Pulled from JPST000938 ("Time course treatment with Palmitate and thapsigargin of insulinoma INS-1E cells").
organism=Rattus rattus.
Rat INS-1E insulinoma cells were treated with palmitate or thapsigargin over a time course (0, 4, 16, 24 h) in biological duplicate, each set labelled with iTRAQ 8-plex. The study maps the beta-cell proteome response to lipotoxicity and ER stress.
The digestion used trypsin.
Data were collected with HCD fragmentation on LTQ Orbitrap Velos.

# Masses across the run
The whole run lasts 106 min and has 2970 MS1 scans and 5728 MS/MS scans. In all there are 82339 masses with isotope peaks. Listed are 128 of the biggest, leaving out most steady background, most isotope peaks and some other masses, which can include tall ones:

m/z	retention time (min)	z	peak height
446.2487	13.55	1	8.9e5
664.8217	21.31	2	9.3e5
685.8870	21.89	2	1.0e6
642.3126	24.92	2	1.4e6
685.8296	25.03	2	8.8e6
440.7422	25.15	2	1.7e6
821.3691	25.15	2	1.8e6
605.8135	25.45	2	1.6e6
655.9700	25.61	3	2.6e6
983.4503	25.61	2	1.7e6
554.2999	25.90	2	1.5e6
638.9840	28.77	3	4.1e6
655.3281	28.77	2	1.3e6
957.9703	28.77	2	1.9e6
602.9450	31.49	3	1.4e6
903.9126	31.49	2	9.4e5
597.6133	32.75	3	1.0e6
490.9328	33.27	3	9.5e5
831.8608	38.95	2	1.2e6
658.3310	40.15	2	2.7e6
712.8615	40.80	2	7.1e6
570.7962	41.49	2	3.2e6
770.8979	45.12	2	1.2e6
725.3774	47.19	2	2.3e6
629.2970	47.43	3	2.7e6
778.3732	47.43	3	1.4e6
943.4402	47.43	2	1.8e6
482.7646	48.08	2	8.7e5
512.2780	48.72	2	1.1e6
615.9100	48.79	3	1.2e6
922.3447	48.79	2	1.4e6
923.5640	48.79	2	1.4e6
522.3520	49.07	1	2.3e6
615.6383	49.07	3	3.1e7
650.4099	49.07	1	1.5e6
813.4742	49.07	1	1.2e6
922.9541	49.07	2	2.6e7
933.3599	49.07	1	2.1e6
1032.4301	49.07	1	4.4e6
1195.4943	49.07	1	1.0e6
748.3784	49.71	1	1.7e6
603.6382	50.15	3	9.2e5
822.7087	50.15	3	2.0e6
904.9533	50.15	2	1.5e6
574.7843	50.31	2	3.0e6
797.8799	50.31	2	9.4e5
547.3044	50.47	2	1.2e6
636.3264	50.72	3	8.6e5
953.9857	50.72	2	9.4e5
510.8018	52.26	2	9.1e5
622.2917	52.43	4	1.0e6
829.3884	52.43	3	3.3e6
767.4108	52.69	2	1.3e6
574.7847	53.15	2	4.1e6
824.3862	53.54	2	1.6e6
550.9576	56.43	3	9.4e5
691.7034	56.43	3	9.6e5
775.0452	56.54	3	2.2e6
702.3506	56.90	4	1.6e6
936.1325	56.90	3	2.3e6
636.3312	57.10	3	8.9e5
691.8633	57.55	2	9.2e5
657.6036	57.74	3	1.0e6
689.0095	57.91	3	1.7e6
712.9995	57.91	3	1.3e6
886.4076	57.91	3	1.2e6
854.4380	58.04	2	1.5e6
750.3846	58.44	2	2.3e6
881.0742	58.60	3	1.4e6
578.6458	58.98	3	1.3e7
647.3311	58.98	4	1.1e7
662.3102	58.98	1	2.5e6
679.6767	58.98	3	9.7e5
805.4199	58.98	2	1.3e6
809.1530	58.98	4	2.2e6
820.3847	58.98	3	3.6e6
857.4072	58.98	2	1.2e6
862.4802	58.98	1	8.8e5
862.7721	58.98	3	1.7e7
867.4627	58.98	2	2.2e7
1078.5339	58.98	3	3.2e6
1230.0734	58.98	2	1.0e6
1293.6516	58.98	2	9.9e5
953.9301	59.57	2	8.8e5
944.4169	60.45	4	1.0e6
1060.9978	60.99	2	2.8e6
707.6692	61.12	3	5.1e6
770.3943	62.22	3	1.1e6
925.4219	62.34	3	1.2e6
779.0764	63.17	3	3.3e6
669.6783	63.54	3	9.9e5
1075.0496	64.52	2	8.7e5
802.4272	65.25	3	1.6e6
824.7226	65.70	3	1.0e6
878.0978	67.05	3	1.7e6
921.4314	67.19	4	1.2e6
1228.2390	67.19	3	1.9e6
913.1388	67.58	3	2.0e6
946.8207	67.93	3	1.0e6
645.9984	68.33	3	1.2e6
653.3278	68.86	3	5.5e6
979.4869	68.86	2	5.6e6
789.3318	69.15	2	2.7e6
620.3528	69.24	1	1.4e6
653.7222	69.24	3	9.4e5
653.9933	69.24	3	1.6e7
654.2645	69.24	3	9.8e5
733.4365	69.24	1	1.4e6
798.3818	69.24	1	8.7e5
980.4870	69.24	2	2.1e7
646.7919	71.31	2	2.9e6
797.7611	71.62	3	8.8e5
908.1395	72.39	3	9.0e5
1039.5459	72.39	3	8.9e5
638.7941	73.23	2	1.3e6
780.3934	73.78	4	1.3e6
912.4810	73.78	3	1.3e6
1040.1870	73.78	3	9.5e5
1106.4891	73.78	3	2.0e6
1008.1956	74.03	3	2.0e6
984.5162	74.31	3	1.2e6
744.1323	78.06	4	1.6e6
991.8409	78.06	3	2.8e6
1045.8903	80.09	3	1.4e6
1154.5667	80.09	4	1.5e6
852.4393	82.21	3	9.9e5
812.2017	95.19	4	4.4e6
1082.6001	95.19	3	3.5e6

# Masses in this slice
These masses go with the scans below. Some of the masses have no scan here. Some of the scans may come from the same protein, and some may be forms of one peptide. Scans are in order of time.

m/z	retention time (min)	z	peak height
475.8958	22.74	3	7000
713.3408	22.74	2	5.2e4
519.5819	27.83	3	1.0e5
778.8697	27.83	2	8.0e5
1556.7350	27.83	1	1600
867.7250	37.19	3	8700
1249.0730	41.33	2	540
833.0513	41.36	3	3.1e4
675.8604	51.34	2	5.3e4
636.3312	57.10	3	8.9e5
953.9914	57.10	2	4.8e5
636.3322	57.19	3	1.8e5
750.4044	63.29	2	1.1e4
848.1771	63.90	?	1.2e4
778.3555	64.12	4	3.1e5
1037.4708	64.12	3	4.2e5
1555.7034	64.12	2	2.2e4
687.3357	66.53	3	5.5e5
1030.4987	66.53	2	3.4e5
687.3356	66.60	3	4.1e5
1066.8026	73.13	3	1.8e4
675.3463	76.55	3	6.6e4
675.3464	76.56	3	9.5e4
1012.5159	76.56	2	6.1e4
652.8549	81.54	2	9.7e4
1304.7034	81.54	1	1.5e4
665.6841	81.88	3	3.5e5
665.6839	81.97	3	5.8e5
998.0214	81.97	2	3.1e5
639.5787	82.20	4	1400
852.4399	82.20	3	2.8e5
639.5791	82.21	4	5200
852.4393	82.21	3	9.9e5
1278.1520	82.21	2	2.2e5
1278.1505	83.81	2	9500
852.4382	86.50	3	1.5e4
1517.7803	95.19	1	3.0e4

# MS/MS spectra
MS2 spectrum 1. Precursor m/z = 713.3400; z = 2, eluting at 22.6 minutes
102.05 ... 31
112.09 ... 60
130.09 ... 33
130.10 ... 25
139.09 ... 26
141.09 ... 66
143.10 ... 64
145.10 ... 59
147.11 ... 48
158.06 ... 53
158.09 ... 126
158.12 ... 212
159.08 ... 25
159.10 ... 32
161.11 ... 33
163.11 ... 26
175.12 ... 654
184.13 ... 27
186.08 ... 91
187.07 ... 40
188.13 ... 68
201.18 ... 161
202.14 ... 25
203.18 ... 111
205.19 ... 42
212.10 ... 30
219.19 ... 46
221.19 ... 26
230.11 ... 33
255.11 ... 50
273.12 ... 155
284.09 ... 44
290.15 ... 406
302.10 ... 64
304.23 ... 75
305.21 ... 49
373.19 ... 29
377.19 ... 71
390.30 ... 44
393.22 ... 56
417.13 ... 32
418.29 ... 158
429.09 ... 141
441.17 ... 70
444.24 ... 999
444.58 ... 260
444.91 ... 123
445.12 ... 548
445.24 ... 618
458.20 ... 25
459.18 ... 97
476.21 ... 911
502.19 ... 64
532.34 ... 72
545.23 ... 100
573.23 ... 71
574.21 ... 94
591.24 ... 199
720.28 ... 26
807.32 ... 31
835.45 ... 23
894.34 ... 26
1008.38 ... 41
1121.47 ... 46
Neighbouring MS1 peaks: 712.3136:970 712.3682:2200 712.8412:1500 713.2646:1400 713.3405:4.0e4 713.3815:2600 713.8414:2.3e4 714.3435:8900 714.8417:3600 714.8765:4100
Ions assigned: 175.12: y1 +R, 290.15: y2 +D, 476.21: y4 +GE, 591.24: y5 +N(deam), 720.28: y6 +E, 807.32: y7 +S, 894.34: y8 +S, 1008.38: y9 +N, 418.29: b1 +(itraq8)-L, 532.34: b2 +N, 835.45: b5 +SSE, 158.09: y1-NH3, 273.12: y2-NH3, 458.20: y4-H2O, 459.18: y4-NH3, 573.23: y5-H2O, 574.21: y5-NH3, 390.30: a1, 284.09: int. EN(deam)G-H2O, 302.10: int. EN(deam)G, 417.13: int. N(deam)GED, 102.05: E immonium, 112.09: R-NH3 immonium, 305.21: whole tag
Interpretation: (itraq8)-LNSSEN(deam)GEDR
P(correct): 99%
Source protein: Arginine/serine-rich coiled-coil protein 2 (Rsrc2, Q5PQR4, Rattus norvegicus)

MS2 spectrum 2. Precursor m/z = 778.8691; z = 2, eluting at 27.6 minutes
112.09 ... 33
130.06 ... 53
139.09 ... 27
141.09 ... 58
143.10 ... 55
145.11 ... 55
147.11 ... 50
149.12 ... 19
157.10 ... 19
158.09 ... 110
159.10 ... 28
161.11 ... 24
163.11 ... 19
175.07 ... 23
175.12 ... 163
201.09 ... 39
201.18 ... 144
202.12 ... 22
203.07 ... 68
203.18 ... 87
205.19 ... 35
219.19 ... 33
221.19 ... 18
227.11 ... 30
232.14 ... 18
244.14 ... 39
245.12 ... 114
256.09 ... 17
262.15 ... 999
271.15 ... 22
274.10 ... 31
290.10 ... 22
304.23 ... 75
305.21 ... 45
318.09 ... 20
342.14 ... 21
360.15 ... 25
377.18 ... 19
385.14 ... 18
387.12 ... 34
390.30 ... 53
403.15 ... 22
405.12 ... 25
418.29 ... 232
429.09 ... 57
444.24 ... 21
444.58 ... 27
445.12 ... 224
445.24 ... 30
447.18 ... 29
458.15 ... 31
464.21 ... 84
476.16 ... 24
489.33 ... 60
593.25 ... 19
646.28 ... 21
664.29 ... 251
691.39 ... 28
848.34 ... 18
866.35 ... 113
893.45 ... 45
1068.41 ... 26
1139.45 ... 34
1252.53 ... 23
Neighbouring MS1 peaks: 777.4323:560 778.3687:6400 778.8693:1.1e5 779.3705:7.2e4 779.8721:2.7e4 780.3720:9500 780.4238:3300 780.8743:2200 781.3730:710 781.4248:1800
Ions assigned: 175.12: y1 +R, 262.15: y2 +S, 377.18: y3 +D, 464.21: y4 +S, 593.25: y5 +E, 664.29: y6 +A, 866.35: y8 +SD, 1068.41: y10 +SD, 1139.45: y11 +A, 418.29: b1 +(itraq8)-L, 489.33: b2 +A, 691.39: b4 +SD, 893.45: b6 +SD, 158.09: y1-NH3, 244.14: y2-H2O, 245.12: y2-NH3, 360.15: y3-NH3, 447.18: y4-NH3, 646.28: y6-H2O, 848.34: y8-H2O, 390.30: a1, 175.07: int. SD-CO, 201.09: int. AE, 203.07: int. SD, 256.09: int. ASD-H2O, 274.10: int. ASD, 290.10: int. SDS, 318.09: int. DSD, 403.15: int. SDAE, 405.12: int. SDSD, 112.09: R-NH3 immonium, 305.21: whole tag
Interpretation: (itraq8)-LASDSDAESDSR
P(correct): 99%
Source protein: MAP kinase-activating death domain protein (Madd, O08873, Rattus norvegicus)

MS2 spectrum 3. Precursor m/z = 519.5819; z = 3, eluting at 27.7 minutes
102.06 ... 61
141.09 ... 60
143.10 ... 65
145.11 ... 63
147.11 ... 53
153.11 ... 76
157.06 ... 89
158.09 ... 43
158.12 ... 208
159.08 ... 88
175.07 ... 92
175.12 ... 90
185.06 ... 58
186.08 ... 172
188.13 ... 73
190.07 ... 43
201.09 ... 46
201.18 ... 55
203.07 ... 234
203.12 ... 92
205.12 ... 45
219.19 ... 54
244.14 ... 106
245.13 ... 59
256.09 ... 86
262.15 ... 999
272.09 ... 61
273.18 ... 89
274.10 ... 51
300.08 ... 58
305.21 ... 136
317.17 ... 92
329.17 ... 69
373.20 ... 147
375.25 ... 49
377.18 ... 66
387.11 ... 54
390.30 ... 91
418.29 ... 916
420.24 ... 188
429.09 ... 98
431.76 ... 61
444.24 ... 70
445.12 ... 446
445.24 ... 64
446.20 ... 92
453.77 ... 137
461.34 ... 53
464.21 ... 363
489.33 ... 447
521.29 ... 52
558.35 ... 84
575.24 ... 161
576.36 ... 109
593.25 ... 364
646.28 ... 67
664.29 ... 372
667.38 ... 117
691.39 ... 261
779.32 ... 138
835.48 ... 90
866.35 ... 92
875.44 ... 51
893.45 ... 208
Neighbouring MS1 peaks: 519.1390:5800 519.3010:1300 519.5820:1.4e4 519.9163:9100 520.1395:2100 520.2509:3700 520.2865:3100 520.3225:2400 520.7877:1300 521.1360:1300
The same neutral mass as scan 2, at another charge and at about the same time. Shared peaks include scan 2's b6, y1, y2, y3, y4, y5, y6 and y8.
Ions assigned: 175.12: y1 +R, 262.15: y2 +S, 377.18: y3 +D, 464.21: y4 +S, 593.25: y5 +E, 664.29: y6 +A, 779.32: y7 +D, 866.35: y8 +S, 418.29: b1 +(itraq8)-L, 489.33: b2 +A, 576.36: b3 +S, 691.39: b4 +D, 893.45: b6 +SD, 158.09: y1-NH3, 244.14: y2-H2O, 245.13: y2-NH3, 446.20: y4-H2O, 575.24: y5-H2O, 646.28: y6-H2O, 558.35: b3-H2O, 875.44: b6-H2O, 390.30: a1, 461.34: a2, 159.08: int. AS, 175.07: int. SD-CO, 185.06: int. SD-H2O, 201.09: int. AE, 203.07: int. SD, 256.09: int. ASD-H2O, 274.10: int. ASD, 102.06: E immonium, 305.21: whole tag
Interpretation: (itraq8)-LASDSDAESDSR
P(correct): 99%
Source protein: MAP kinase-activating death domain protein (Madd, O08873, Rattus norvegicus)

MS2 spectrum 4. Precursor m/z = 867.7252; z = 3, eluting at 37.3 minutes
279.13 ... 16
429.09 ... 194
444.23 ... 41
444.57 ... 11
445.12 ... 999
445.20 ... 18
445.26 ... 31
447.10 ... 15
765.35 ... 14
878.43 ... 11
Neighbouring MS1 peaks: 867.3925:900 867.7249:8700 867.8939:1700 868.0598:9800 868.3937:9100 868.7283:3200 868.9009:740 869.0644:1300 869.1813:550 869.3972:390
Ions assigned: 765.35: b4, 878.43: b5 +I, 444.23: y8-NH3^2+
Interpretation: (itraq8)-ADC(cam)NISSEENTDGNTTVQGER
P(correct): 60%
Competing matches: other 40%
Source protein: Pleckstrin homology domain-containing family A member 8 (Plekha8, D3ZY60, Rattus norvegicus), if the peptide is right

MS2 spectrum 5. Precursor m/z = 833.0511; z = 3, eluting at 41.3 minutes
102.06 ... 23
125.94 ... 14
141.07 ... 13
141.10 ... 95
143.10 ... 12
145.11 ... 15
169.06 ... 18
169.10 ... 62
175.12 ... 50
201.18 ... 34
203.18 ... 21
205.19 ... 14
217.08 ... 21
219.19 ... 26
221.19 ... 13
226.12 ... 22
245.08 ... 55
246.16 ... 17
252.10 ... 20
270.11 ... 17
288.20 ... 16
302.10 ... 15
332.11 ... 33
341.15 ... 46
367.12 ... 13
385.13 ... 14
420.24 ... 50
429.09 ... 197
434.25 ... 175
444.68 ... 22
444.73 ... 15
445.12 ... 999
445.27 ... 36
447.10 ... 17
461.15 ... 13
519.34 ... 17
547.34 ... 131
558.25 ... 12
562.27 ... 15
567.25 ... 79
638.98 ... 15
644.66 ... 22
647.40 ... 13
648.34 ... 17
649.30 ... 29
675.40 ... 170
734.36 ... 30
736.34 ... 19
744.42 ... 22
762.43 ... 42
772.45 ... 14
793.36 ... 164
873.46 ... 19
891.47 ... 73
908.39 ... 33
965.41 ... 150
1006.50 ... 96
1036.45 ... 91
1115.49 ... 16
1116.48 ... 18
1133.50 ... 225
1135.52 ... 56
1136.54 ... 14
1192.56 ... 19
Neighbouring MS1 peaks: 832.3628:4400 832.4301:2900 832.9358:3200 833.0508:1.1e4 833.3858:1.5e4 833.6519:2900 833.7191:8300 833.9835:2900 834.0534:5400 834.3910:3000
Ions assigned: 175.12: y1 +R, 288.20: y2 +I, 562.27: y4 +C(cam)N, 649.30: y5 +S, 736.34: y6 +S, 793.36: y7 +G, 908.39: y8 +D, 965.41: y9 +G, 1036.45: y10 +A, 1133.50: y11 +P, 567.25: y11^2+, 434.25: b1 +(itraq8)-E, 547.34: b2 +I, 675.40: b3 +Q, 762.43: b4 +S, 891.47: b5 +E, 1006.50: b6 +D, 1135.52: b7 +E, 1192.56: b8 +G, 1115.49: y11-H2O, 1116.48: y11-NH3, 558.25: y11-H2O^2+, 744.42: b4-H2O, 873.46: b5-H2O, 519.34: a2, 647.40: a3, 141.10: int. AP-CO, 169.10: int. AP, 217.08: int. SE, 226.12: int. PAG, 245.08: int. ED, 302.10: int. DEG, 332.11: int. SED, 341.15: int. PAGD, 461.15: int. SEDE, 102.06: E immonium, 1136.54: b7 isotope
Interpretation: (itraq8)-EIQSEDEGTAPAGDGSSC(cam)NIR
P(correct): 99%
Source protein: HEXIM P-TEFb complex subunit 2 (Hexim2, A6HJQ2, Rattus norvegicus)

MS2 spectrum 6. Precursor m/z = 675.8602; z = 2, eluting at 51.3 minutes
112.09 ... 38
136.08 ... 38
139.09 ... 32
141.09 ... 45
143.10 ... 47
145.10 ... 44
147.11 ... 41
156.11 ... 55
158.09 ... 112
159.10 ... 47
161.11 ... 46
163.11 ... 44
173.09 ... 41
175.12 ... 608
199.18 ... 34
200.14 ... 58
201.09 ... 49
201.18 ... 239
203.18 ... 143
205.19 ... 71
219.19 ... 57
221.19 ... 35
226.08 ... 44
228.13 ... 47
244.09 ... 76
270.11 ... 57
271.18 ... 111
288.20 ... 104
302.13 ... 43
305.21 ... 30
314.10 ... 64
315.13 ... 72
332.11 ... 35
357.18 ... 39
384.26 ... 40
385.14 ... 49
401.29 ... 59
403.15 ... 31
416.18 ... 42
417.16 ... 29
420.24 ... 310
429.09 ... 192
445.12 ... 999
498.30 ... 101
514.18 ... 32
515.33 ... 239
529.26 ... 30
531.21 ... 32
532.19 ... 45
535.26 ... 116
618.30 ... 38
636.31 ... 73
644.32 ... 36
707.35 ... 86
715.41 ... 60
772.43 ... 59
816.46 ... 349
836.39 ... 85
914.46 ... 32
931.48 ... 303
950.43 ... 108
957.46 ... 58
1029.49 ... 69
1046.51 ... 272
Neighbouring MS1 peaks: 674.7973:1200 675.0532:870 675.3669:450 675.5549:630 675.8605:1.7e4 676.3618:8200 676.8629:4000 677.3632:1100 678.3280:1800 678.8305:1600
Ions assigned: 175.12: y1 +R, 288.20: y2 +L, 401.29: y3 +L, 515.33: y4 +N, 715.41: y6 +AE, 816.46: y7 +T, 931.48: y8 +D, 420.24: b1 +(itraq8)-N(deam), 535.26: b2 +D, 636.31: b3 +T, 707.35: b4 +A, 836.39: b5 +E, 950.43: b6 +N, 158.09: y1-NH3, 271.18: y2-NH3, 384.26: y3-NH3, 498.30: y4-NH3, 914.46: y8-NH3, 618.30: b3-H2O, 173.09: int. TA, 200.14: int. NL-CO, 201.09: int. AE, 226.08: int. EN-H2O, 228.13: int. NL, 244.09: int. EN, 302.13: int. TAE, 315.13: int. AEN, 357.18: int. ENL, 416.18: int. TAEN, 417.16: int. DTAE, 112.09: R-NH3 immonium, 305.21: whole tag
Interpretation: (itraq8)-N(deam)DTAENLLR
P(correct): 99%
Source protein: Inositol-3-phosphate synthase 1 (Isyna1, Q6AYK3, Rattus norvegicus)

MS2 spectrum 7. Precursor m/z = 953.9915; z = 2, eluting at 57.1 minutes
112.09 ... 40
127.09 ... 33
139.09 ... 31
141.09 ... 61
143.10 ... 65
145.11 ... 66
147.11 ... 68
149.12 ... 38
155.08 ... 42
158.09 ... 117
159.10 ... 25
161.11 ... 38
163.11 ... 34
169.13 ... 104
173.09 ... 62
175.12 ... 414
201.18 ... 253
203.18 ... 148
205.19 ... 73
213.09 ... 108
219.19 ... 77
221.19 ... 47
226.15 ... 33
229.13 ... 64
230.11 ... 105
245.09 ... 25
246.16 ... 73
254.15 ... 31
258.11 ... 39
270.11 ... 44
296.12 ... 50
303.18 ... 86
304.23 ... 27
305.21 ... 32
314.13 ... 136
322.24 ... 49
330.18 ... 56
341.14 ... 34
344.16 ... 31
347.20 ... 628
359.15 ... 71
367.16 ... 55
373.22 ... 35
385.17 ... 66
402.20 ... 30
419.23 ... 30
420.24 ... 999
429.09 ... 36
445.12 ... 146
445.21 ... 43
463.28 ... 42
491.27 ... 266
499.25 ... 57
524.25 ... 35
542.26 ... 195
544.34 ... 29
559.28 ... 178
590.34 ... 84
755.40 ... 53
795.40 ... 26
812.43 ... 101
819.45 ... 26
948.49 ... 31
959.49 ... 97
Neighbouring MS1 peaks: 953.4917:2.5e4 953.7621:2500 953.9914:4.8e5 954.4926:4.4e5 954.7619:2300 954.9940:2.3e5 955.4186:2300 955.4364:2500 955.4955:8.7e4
Ions assigned: 175.12: y1 +R, 246.16: y2 +A, 347.20: y3 +T, 559.28: y5 +PD, 755.40: y7 +PV, 812.43: y8 +G, 959.49: y9 +F, 420.24: b1 +(itraq8)-N(deam), 491.27: b2 +A, 590.34: b3 +V, 819.45: b5 +TQ, 948.49: b6 +E, 158.09: y1-NH3, 229.13: y2-NH3, 330.18: y3-NH3, 445.21: y4-NH3, 542.26: y5-NH3, 795.40: y8-NH3, 463.28: a2, 127.09: int. GP-CO, 155.08: int. GP, 173.09: int. TA, 213.09: int. PD, 230.11: int. TQ, 254.15: int. GPV, 258.11: int. QE, 296.12: int. PDT-H2O, 314.13: int. PDT, 341.14: int. TQE-H2O, 359.15: int. TQE, 385.17: int. PDTA, 112.09: R-NH3 immonium, 305.21: whole tag
Interpretation: (itraq8)-N(deam)AVTQEFGPVPDTAR
P(correct): 99%
Source protein: Aconitate hydratase, mitochondrial (Aco2, Q9ER34, Rattus norvegicus)

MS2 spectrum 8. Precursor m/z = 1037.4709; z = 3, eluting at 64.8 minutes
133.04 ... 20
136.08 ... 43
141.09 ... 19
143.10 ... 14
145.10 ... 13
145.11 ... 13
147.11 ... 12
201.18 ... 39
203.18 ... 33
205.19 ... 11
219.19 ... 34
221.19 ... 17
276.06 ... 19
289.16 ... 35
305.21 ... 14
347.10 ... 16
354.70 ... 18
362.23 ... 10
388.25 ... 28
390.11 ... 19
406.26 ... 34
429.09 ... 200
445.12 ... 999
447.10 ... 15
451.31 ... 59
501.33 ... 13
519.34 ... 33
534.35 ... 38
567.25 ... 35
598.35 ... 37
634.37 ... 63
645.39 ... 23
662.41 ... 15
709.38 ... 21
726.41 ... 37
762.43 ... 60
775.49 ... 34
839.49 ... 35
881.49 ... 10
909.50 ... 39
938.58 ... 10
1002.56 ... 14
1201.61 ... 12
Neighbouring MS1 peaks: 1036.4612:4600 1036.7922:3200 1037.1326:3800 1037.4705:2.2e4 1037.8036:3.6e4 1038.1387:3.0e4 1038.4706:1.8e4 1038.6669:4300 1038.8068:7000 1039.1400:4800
Ions assigned: 451.31: y1 +K(itraq8), 598.35: y2 +M(ox), 726.41: y3 +Q, 839.49: y4 +L, 1002.56: y5 +Y, 406.26: b1 +(itraq8)-T, 519.34: b2 +I, 634.37: b3 +D, 762.43: b4 +Q, 909.50: b5 +F, 1201.61: b7 +EY, 534.35: y2-CH4SO, 662.41: y3-CH4SO, 709.38: y3-NH3, 775.49: y4-CH4SO, 501.33: b2-H2O, 881.49: a5, 347.10: int. C(cam)DA, 390.11: int. C(cam)DN, 133.04: C(cam) immonium, 136.08: Y immonium, 305.21: whole tag
Interpretation: (itraq8)-TIDQFEYDGC(cam)DNC(cam)DAYLQM(ox)K(itraq8)
P(correct): 99%
Source protein: SPT4 homolog, DSIF elongation factor subunit (Supt4h1, B5DEM7, Rattus norvegicus)

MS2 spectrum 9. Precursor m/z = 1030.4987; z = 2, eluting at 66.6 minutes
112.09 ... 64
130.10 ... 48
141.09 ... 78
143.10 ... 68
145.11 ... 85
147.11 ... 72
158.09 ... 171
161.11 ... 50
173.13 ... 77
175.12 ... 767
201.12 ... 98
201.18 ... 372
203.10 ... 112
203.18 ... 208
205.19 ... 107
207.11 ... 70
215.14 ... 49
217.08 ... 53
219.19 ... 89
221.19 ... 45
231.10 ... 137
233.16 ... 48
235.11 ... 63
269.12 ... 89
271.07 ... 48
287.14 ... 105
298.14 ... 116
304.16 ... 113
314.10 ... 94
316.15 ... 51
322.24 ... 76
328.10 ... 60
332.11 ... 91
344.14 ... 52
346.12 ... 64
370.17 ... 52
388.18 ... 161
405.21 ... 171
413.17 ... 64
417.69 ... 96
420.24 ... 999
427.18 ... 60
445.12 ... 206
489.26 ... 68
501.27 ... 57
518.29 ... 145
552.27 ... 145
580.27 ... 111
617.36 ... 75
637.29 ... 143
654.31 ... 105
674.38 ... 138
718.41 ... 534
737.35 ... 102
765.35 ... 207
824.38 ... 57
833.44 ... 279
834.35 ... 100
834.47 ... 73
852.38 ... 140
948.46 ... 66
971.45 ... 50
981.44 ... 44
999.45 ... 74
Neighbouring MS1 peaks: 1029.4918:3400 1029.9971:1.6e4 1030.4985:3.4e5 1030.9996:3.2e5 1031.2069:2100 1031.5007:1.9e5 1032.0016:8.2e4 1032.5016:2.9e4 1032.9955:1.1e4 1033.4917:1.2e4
Ions assigned: 175.12: y1 +R, 304.16: y2 +E, 405.21: y3 +T, 518.29: y4 +I, 617.36: y5 +V, 718.41: y6 +T, 833.44: y7 +D, 948.46: y8 +D, 420.24: b1 +(itraq8)-D, 580.27: b2 +C(cam), 637.29: b3 +G, 765.35: b4 +Q, 852.38: b5 +S, 999.45: b6 +F, 158.09: y1-NH3, 287.14: y2-NH3, 388.18: y3-NH3, 501.27: y4-NH3, 981.44: b6-H2O, 552.27: a2, 737.35: a4, 824.38: a5, 971.45: a6, 173.13: int. TV-CO, 201.12: int. TV, 203.10: int. TE-CO, 207.11: int. SF-CO, 215.14: int. IT, 217.08: int. DT, 231.10: int. TE, 235.11: int. SF, 298.14: int. DTV-H2O, 314.10: int. DDT-H2O, 316.15: int. DTV, 332.11: int. DDT, 344.14: int. LDD, 346.12: int. C(cam)GQ, 112.09: R-NH3 immonium
Interpretation: (itraq8)-DC(cam)GQSFLDDTVITER
P(correct): 99%
Source protein: Paternally-expressed gene 3 protein (Peg3, A0A8I5Y6D0, Rattus norvegicus)

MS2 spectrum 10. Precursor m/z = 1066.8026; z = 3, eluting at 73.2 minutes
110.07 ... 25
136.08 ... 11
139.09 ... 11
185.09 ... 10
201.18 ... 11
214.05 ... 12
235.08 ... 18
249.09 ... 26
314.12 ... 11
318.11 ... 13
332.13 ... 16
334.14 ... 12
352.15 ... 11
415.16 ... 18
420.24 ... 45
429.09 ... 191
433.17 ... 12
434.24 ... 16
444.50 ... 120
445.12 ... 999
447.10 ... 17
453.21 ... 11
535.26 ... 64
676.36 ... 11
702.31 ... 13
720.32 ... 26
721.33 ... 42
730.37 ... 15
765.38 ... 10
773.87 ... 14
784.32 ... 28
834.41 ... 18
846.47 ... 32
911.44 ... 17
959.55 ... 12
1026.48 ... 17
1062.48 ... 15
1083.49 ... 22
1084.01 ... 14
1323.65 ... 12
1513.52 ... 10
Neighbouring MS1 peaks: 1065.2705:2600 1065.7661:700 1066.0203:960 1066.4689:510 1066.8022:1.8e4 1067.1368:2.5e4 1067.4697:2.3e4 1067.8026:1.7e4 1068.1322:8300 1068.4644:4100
Ions assigned: 352.15: y3 +M(ox)SV, 453.21: y4 +T, 784.32: y7 +PSM(ox), 420.24: b1 +(itraq8)-D, 535.26: b2 +D, 721.33: b4 +GE, 834.41: b5 +L, 1062.48: b8 +GGN, 730.37: b11^2+ +FLH, 773.87: b12^2+ +S, 911.44: b14^2+ +FQ, 334.14: y3-H2O, 720.32: y7-CH4SO, 765.38: b12-NH3^2+, 110.07: H immonium, 136.08: Y immonium
Interpretation: (itraq8)-DDGELGGNFLHSFQNDNYSPSM(ox)TM(ox)SV
P(correct): 90%
Source protein: Single-stranded DNA-binding protein 3 (Ssbp3, Q9R050, Rattus norvegicus)

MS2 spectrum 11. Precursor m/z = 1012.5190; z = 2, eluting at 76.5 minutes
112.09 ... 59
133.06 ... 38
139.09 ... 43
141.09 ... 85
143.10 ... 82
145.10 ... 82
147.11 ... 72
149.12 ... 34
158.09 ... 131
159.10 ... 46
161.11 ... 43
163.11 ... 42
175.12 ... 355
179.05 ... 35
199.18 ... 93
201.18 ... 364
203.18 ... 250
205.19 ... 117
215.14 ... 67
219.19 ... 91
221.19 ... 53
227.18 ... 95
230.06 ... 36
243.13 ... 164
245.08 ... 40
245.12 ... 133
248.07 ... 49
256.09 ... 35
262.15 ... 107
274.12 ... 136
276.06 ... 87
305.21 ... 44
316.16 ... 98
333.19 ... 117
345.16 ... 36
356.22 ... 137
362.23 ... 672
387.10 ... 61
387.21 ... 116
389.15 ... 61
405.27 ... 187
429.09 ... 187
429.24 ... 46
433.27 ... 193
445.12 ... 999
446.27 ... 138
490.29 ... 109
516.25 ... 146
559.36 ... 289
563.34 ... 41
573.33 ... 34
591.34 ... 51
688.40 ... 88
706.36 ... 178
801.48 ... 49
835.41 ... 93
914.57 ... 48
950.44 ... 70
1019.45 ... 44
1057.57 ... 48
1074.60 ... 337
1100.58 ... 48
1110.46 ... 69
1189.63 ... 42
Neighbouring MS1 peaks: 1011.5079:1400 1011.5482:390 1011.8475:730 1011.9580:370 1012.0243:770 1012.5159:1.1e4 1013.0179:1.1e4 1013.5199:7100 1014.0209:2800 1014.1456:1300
Ions assigned: 175.12: y1 +R, 262.15: y2 +S, 333.19: y3 +A, 446.27: y4 +L, 559.36: y5 +I, 688.40: y6 +E, 801.48: y7 +I, 914.57: y8 +L, 1074.60: y9 +C(cam), 1189.63: y10 +N(deam), 362.23: b1 +(itraq8)-G, 433.27: b2 +A, 490.29: b3 +G, 591.34: b4 +T, 706.36: b5 +D, 835.41: b6 +E, 950.44: b7 +N(deam), 1110.46: b8 +C(cam), 158.09: y1-NH3, 245.12: y2-NH3, 316.16: y3-NH3, 429.24: y4-NH3, 1057.57: y9-NH3, 573.33: b4-H2O, 405.27: a2, 563.34: a4, 199.18: int. LI-CO, 215.14: int. IE-CO, 227.18: int. LI, 243.13: int. IE, 245.08: int. DE, 248.07: int. N(deam)C(cam)-CO, 274.12: int. C(cam)L, 276.06: int. N(deam)C(cam), 356.22: int. LIE, 387.21: int. C(cam)LI, 389.15: int. N(deam)C(cam)L, 516.25: int. C(cam)LIE, 112.09: R-NH3 immonium, 305.21: whole tag
Interpretation: (itraq8)-GAGTDEN(deam)C(cam)LIEILASR
P(correct): 99%
Source protein: Annexin A10 (Anxa10, A0ABK0L9T9, Rattus norvegicus)

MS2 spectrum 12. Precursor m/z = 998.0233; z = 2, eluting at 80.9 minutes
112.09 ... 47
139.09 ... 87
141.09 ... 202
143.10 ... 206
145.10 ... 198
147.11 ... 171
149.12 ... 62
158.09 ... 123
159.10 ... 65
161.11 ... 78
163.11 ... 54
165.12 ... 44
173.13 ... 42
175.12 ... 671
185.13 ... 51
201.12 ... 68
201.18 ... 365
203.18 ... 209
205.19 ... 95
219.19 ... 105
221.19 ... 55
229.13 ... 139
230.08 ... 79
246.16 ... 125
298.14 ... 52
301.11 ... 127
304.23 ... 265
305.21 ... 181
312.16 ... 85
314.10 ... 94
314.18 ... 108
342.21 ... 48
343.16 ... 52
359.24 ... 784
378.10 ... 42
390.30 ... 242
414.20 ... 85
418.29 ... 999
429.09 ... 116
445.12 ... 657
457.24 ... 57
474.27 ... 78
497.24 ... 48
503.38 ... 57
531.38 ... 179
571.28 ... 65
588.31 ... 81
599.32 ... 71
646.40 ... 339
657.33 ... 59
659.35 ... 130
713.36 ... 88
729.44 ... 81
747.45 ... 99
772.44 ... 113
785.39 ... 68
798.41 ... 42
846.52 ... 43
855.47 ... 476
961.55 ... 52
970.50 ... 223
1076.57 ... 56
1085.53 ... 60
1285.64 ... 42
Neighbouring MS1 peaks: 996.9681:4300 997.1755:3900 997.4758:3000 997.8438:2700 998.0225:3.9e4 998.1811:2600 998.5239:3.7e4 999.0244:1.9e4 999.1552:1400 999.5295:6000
Ions assigned: 175.12: y1 +R, 246.16: y2 +A, 359.24: y3 +I, 474.27: y4 +D, 588.31: y5 +N, 659.35: y6 +A, 772.44: y7 +L, 418.29: b1 +(itraq8)-L, 531.38: b2 +L, 646.40: b3 +D, 747.45: b4 +T, 846.52: b5 +V, 961.55: b6 +D, 1076.57: b7 +D, 158.09: y1-NH3, 229.13: y2-NH3, 342.21: y3-NH3, 457.24: y4-NH3, 571.28: y5-NH3, 855.47: y8-CH4SO, 970.50: y9-CH4SO, 1085.53: y10-CH4SO, 1285.64: y12-CH4SO, 729.44: b4-H2O, 390.30: a1, 503.38: a2, 173.13: int. TV-CO, 185.13: int. LA, 201.12: int. TV, 230.08: int. ND, 301.11: int. AND, 343.16: int. NDI, 378.10: int. DDM(ox), 414.20: int. LAND, 112.09: R-NH3 immonium, 305.21: whole tag
Interpretation: (itraq8)-LLDTVDDM(ox)LANDIAR
P(correct): 99%
Source protein: EH domain-containing protein 1 (Ehd1, Q641Z6, Rattus norvegicus)

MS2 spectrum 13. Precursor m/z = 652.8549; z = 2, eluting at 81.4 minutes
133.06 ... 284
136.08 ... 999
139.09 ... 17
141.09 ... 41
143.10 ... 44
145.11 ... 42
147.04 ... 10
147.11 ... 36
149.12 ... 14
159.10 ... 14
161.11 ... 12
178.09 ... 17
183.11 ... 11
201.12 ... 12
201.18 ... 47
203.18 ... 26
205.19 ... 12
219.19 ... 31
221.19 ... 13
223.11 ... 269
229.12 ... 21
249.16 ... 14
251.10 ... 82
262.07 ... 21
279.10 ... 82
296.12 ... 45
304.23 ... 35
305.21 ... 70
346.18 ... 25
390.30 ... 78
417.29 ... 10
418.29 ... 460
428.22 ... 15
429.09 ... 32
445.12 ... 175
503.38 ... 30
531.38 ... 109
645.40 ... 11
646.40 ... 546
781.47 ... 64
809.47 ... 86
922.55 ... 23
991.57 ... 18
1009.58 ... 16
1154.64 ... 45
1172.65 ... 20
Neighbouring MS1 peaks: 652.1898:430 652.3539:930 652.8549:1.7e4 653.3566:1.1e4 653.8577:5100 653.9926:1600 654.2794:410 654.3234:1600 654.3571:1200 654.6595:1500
Ions assigned: 133.06: y1 +N, 296.12: y2 +Y, 418.29: b1 +(itraq8)-L, 531.38: b2 +I, 646.40: b3 +D, 809.47: b4 +Y, 922.55: b5 +L, 1009.58: b6 +S, 1172.65: b7 +Y, 279.10: y2-NH3, 991.57: b6-H2O, 1154.64: b7-H2O, 390.30: a1, 503.38: a2, 781.47: a4, 183.11: int. LS-H2O, 201.12: int. LS, 223.11: int. SY-CO, 229.12: int. ID, 251.10: int. SY, 136.08: Y immonium, 305.21: whole tag
Interpretation: (itraq8)-LIDYLSYN
P(correct): 99%
Source protein: Ankyrin repeat and SOCS box-containing 13 (Asb13, A0ABK0LXJ7, Rattus norvegicus)

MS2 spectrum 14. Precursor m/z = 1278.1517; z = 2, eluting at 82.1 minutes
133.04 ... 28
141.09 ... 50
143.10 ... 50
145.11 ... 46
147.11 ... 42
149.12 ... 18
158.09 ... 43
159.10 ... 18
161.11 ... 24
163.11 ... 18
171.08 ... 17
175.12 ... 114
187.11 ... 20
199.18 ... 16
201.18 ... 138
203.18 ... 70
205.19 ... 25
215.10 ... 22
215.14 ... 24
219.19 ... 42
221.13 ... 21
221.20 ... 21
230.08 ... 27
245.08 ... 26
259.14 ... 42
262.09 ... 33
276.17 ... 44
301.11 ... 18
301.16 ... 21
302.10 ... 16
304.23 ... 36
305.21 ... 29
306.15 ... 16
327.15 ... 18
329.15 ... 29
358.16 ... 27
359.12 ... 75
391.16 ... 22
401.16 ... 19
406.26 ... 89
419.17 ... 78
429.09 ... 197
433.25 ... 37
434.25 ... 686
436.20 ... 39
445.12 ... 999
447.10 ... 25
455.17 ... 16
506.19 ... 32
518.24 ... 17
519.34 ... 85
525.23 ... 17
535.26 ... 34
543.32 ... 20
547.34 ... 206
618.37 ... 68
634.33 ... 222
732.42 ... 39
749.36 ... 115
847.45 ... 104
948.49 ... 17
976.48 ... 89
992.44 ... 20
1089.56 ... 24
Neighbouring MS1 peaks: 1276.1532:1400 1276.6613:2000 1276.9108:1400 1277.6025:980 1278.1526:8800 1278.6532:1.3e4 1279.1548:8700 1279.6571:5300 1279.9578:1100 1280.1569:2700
Ions assigned: 175.12: y1 +R, 276.17: y2 +T, 436.20: y3 +C(cam), 535.26: y4 +V, 634.33: y5 +V, 749.36: y6 +D, 992.44: y9 +GAD, 434.25: b1 +(itraq8)-E, 547.34: b2 +L, 618.37: b3 +A, 732.42: b4 +N, 847.45: b5 +D, 976.48: b6 +E, 1089.56: b7 +L, 158.09: y1-NH3, 259.14: y2-NH3, 419.17: y3-NH3, 518.24: y4-NH3, 406.26: a1, 519.34: a2, 948.49: a6, 187.11: int. DV-CO, 215.10: int. DV, 215.14: int. LT, 230.08: int. ND, 245.08: int. DE, 262.09: int. C(cam)T, 301.11: int. AND, 302.10: int. ADD, 306.15: int. TFG, 358.16: int. DEL, 359.12: int. NDE, 391.16: int. FGAD, 401.16: int. ADDV, 133.04: C(cam) immonium, 305.21: whole tag
Interpretation: (itraq8)-ELANDELILTFGADDVVC(cam)TR
P(correct): 99%
Source protein: Cellular retinoic acid-binding protein 1 (Crabp1, P62966, Rattus norvegicus)

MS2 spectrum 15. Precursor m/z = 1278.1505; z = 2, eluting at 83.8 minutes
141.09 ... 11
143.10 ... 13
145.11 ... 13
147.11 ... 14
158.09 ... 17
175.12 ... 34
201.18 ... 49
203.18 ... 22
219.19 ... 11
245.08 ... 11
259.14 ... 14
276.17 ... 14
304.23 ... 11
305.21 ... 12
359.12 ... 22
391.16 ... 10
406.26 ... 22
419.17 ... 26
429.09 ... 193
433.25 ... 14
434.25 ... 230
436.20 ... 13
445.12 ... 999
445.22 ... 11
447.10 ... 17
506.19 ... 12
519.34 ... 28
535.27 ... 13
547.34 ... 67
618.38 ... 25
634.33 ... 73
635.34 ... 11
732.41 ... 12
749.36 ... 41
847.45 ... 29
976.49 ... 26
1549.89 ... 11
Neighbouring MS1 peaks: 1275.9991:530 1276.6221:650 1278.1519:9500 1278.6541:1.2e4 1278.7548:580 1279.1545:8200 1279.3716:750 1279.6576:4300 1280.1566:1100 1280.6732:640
The same precursor as scan 14, but 2 min later. The peaks in common include scan 14's b5, b6, y1, y2, y3, y4, y5 and y6.
Ions assigned: 175.12: y1 +R, 276.17: y2 +T, 436.20: y3 +C(cam), 535.27: y4 +V, 634.33: y5 +V, 749.36: y6 +D, 434.25: b1 +(itraq8)-E, 547.34: b2 +L, 618.38: b3 +A, 732.41: b4 +N, 847.45: b5 +D, 976.49: b6 +E, 158.09: y1-NH3, 259.14: y2-NH3, 419.17: y3-NH3, 406.26: a1, 519.34: a2, 359.12: int. NDE, 391.16: int. FGAD, 305.21: whole tag, 635.34: y5 isotope
Interpretation: (itraq8)-ELANDELILTFGADDVVC(cam)TR
P(correct): 99%
Source protein: Cellular retinoic acid-binding protein 1 (Crabp1, P62966, Rattus norvegicus)

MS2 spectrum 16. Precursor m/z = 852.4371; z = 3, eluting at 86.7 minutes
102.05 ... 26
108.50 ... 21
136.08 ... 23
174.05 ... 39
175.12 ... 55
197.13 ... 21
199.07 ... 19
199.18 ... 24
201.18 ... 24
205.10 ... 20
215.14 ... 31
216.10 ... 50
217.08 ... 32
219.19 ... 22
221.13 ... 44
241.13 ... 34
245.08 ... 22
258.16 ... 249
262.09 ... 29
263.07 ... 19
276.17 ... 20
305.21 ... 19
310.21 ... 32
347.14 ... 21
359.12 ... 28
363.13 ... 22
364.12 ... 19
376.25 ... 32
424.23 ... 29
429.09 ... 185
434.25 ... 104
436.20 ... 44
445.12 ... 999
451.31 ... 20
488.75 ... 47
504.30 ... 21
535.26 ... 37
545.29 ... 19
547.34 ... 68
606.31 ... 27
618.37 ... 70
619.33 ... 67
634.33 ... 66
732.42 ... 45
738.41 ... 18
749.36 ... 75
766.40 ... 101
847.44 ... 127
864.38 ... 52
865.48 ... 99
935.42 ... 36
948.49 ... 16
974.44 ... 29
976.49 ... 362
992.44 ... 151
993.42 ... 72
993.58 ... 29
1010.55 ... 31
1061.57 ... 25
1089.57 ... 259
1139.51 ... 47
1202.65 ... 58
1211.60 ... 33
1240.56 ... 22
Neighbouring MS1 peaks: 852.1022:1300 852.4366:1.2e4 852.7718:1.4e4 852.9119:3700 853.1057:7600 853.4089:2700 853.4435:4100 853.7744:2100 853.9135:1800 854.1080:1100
The same neutral mass as scan 14, at another charge, but 5 min later. The peaks in common include that scan's b7, y1, y2, y3, y4, y5, y6 and y9.
Ions assigned: 175.12: y1 +R, 276.17: y2 +T, 436.20: y3 +C(cam), 535.26: y4 +V, 634.33: y5 +V, 749.36: y6 +D, 864.38: y7 +D, 935.42: y8 +A, 992.44: y9 +G, 1139.51: y10 +F, 1240.56: y11 +T, 434.25: b1 +(itraq8)-E, 547.34: b2 +L, 618.37: b3 +A, 732.42: b4 +N, 847.44: b5 +D, 976.49: b6 +E, 1089.57: b7 +L, 1202.65: b8 +I, 258.16: y2-H2O, 974.44: y9-H2O, 948.49: a6, 1061.57: a7, 197.13: int. LT-H2O, 205.10: int. FG, 215.14: int. LT, 217.08: int. DE-CO, 245.08: int. DE, 262.09: int. C(cam)T, 359.12: int. NDE, 102.05: E immonium, 305.21: whole tag
Interpretation: (itraq8)-ELANDELILTFGADDVVC(cam)TR
P(correct): 99%
Source protein: Cellular retinoic acid-binding protein 1 (Crabp1, P62966, Rattus norvegicus)

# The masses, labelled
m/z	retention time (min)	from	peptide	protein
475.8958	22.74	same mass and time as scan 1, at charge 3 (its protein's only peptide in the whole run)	(itraq8)-LNSSEN(deam)GEDR	Rsrc2 (rests on one peptide)
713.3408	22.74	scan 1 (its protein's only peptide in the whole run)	(itraq8)-LNSSEN(deam)GEDR	Rsrc2 (rests on one peptide)
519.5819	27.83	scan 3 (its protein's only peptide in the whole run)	(itraq8)-LASDSDAESDSR	Madd (rests on one peptide)
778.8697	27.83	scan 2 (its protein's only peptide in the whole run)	(itraq8)-LASDSDAESDSR	Madd (rests on one peptide)
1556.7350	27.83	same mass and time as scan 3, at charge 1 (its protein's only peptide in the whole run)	(itraq8)-LASDSDAESDSR	Madd (rests on one peptide)
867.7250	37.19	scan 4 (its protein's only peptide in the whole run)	(itraq8)-ADC(cam)NISSEENTDGNTTVQGER (uncertain)	Plekha8, if the peptide is right (rests on one peptide)
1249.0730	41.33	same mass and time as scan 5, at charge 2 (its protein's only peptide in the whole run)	(itraq8)-EIQSEDEGTAPAGDGSSC(cam)NIR	Hexim2 (rests on one peptide)
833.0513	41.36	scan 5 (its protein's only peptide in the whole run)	(itraq8)-EIQSEDEGTAPAGDGSSC(cam)NIR	Hexim2 (rests on one peptide)
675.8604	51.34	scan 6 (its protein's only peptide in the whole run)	(itraq8)-N(deam)DTAENLLR	Isyna1 (rests on one peptide)
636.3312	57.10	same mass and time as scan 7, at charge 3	(itraq8)-N(deam)AVTQEFGPVPDTAR	Aco2
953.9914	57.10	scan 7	(itraq8)-N(deam)AVTQEFGPVPDTAR	Aco2
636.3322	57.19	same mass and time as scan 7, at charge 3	(itraq8)-N(deam)AVTQEFGPVPDTAR	Aco2
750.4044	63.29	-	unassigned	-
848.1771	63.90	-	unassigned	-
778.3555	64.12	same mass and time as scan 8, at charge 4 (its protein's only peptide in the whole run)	(itraq8)-TIDQFEYDGC(cam)DNC(cam)DAYLQM(ox)K(itraq8)	Supt4h1 (rests on one peptide)
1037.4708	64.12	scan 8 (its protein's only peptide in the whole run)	(itraq8)-TIDQFEYDGC(cam)DNC(cam)DAYLQM(ox)K(itraq8)	Supt4h1 (rests on one peptide)
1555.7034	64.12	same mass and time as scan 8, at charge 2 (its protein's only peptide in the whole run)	(itraq8)-TIDQFEYDGC(cam)DNC(cam)DAYLQM(ox)K(itraq8)	Supt4h1 (rests on one peptide)
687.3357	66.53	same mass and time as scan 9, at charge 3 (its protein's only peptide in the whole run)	(itraq8)-DC(cam)GQSFLDDTVITER	Peg3 (rests on one peptide)
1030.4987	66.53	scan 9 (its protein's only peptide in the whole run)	(itraq8)-DC(cam)GQSFLDDTVITER	Peg3 (rests on one peptide)
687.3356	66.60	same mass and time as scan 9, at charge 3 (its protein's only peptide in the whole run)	(itraq8)-DC(cam)GQSFLDDTVITER	Peg3 (rests on one peptide)
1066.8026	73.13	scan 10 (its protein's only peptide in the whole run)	(itraq8)-DDGELGGNFLHSFQNDNYSPSM(ox)TM(ox)SV	Ssbp3 (rests on one peptide)
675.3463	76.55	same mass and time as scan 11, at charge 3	(itraq8)-GAGTDEN(deam)C(cam)LIEILASR	Anxa10
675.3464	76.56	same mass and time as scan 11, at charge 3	(itraq8)-GAGTDEN(deam)C(cam)LIEILASR	Anxa10
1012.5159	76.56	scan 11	(itraq8)-GAGTDEN(deam)C(cam)LIEILASR	Anxa10
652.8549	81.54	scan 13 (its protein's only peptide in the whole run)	(itraq8)-LIDYLSYN	Asb13 (rests on one peptide)
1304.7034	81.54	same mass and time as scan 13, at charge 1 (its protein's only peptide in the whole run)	(itraq8)-LIDYLSYN	Asb13 (rests on one peptide)
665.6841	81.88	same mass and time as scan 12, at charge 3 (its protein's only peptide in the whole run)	(itraq8)-LLDTVDDM(ox)LANDIAR	Ehd1 (rests on one peptide)
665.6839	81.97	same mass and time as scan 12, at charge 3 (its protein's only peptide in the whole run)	(itraq8)-LLDTVDDM(ox)LANDIAR	Ehd1 (rests on one peptide)
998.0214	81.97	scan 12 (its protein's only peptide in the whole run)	(itraq8)-LLDTVDDM(ox)LANDIAR	Ehd1 (rests on one peptide)
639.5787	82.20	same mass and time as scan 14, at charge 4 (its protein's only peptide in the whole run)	(itraq8)-ELANDELILTFGADDVVC(cam)TR	Crabp1 (rests on one peptide)
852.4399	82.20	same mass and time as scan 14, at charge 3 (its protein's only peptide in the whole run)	(itraq8)-ELANDELILTFGADDVVC(cam)TR	Crabp1 (rests on one peptide)
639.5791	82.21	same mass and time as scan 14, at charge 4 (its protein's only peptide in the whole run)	(itraq8)-ELANDELILTFGADDVVC(cam)TR	Crabp1 (rests on one peptide)
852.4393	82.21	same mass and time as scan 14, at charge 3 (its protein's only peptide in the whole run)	(itraq8)-ELANDELILTFGADDVVC(cam)TR	Crabp1 (rests on one peptide)
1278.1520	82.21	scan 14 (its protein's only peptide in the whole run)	(itraq8)-ELANDELILTFGADDVVC(cam)TR	Crabp1 (rests on one peptide)
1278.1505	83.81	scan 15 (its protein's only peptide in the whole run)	(itraq8)-ELANDELILTFGADDVVC(cam)TR	Crabp1 (rests on one peptide)
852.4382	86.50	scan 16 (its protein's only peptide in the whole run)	(itraq8)-ELANDELILTFGADDVVC(cam)TR	Crabp1 (rests on one peptide)
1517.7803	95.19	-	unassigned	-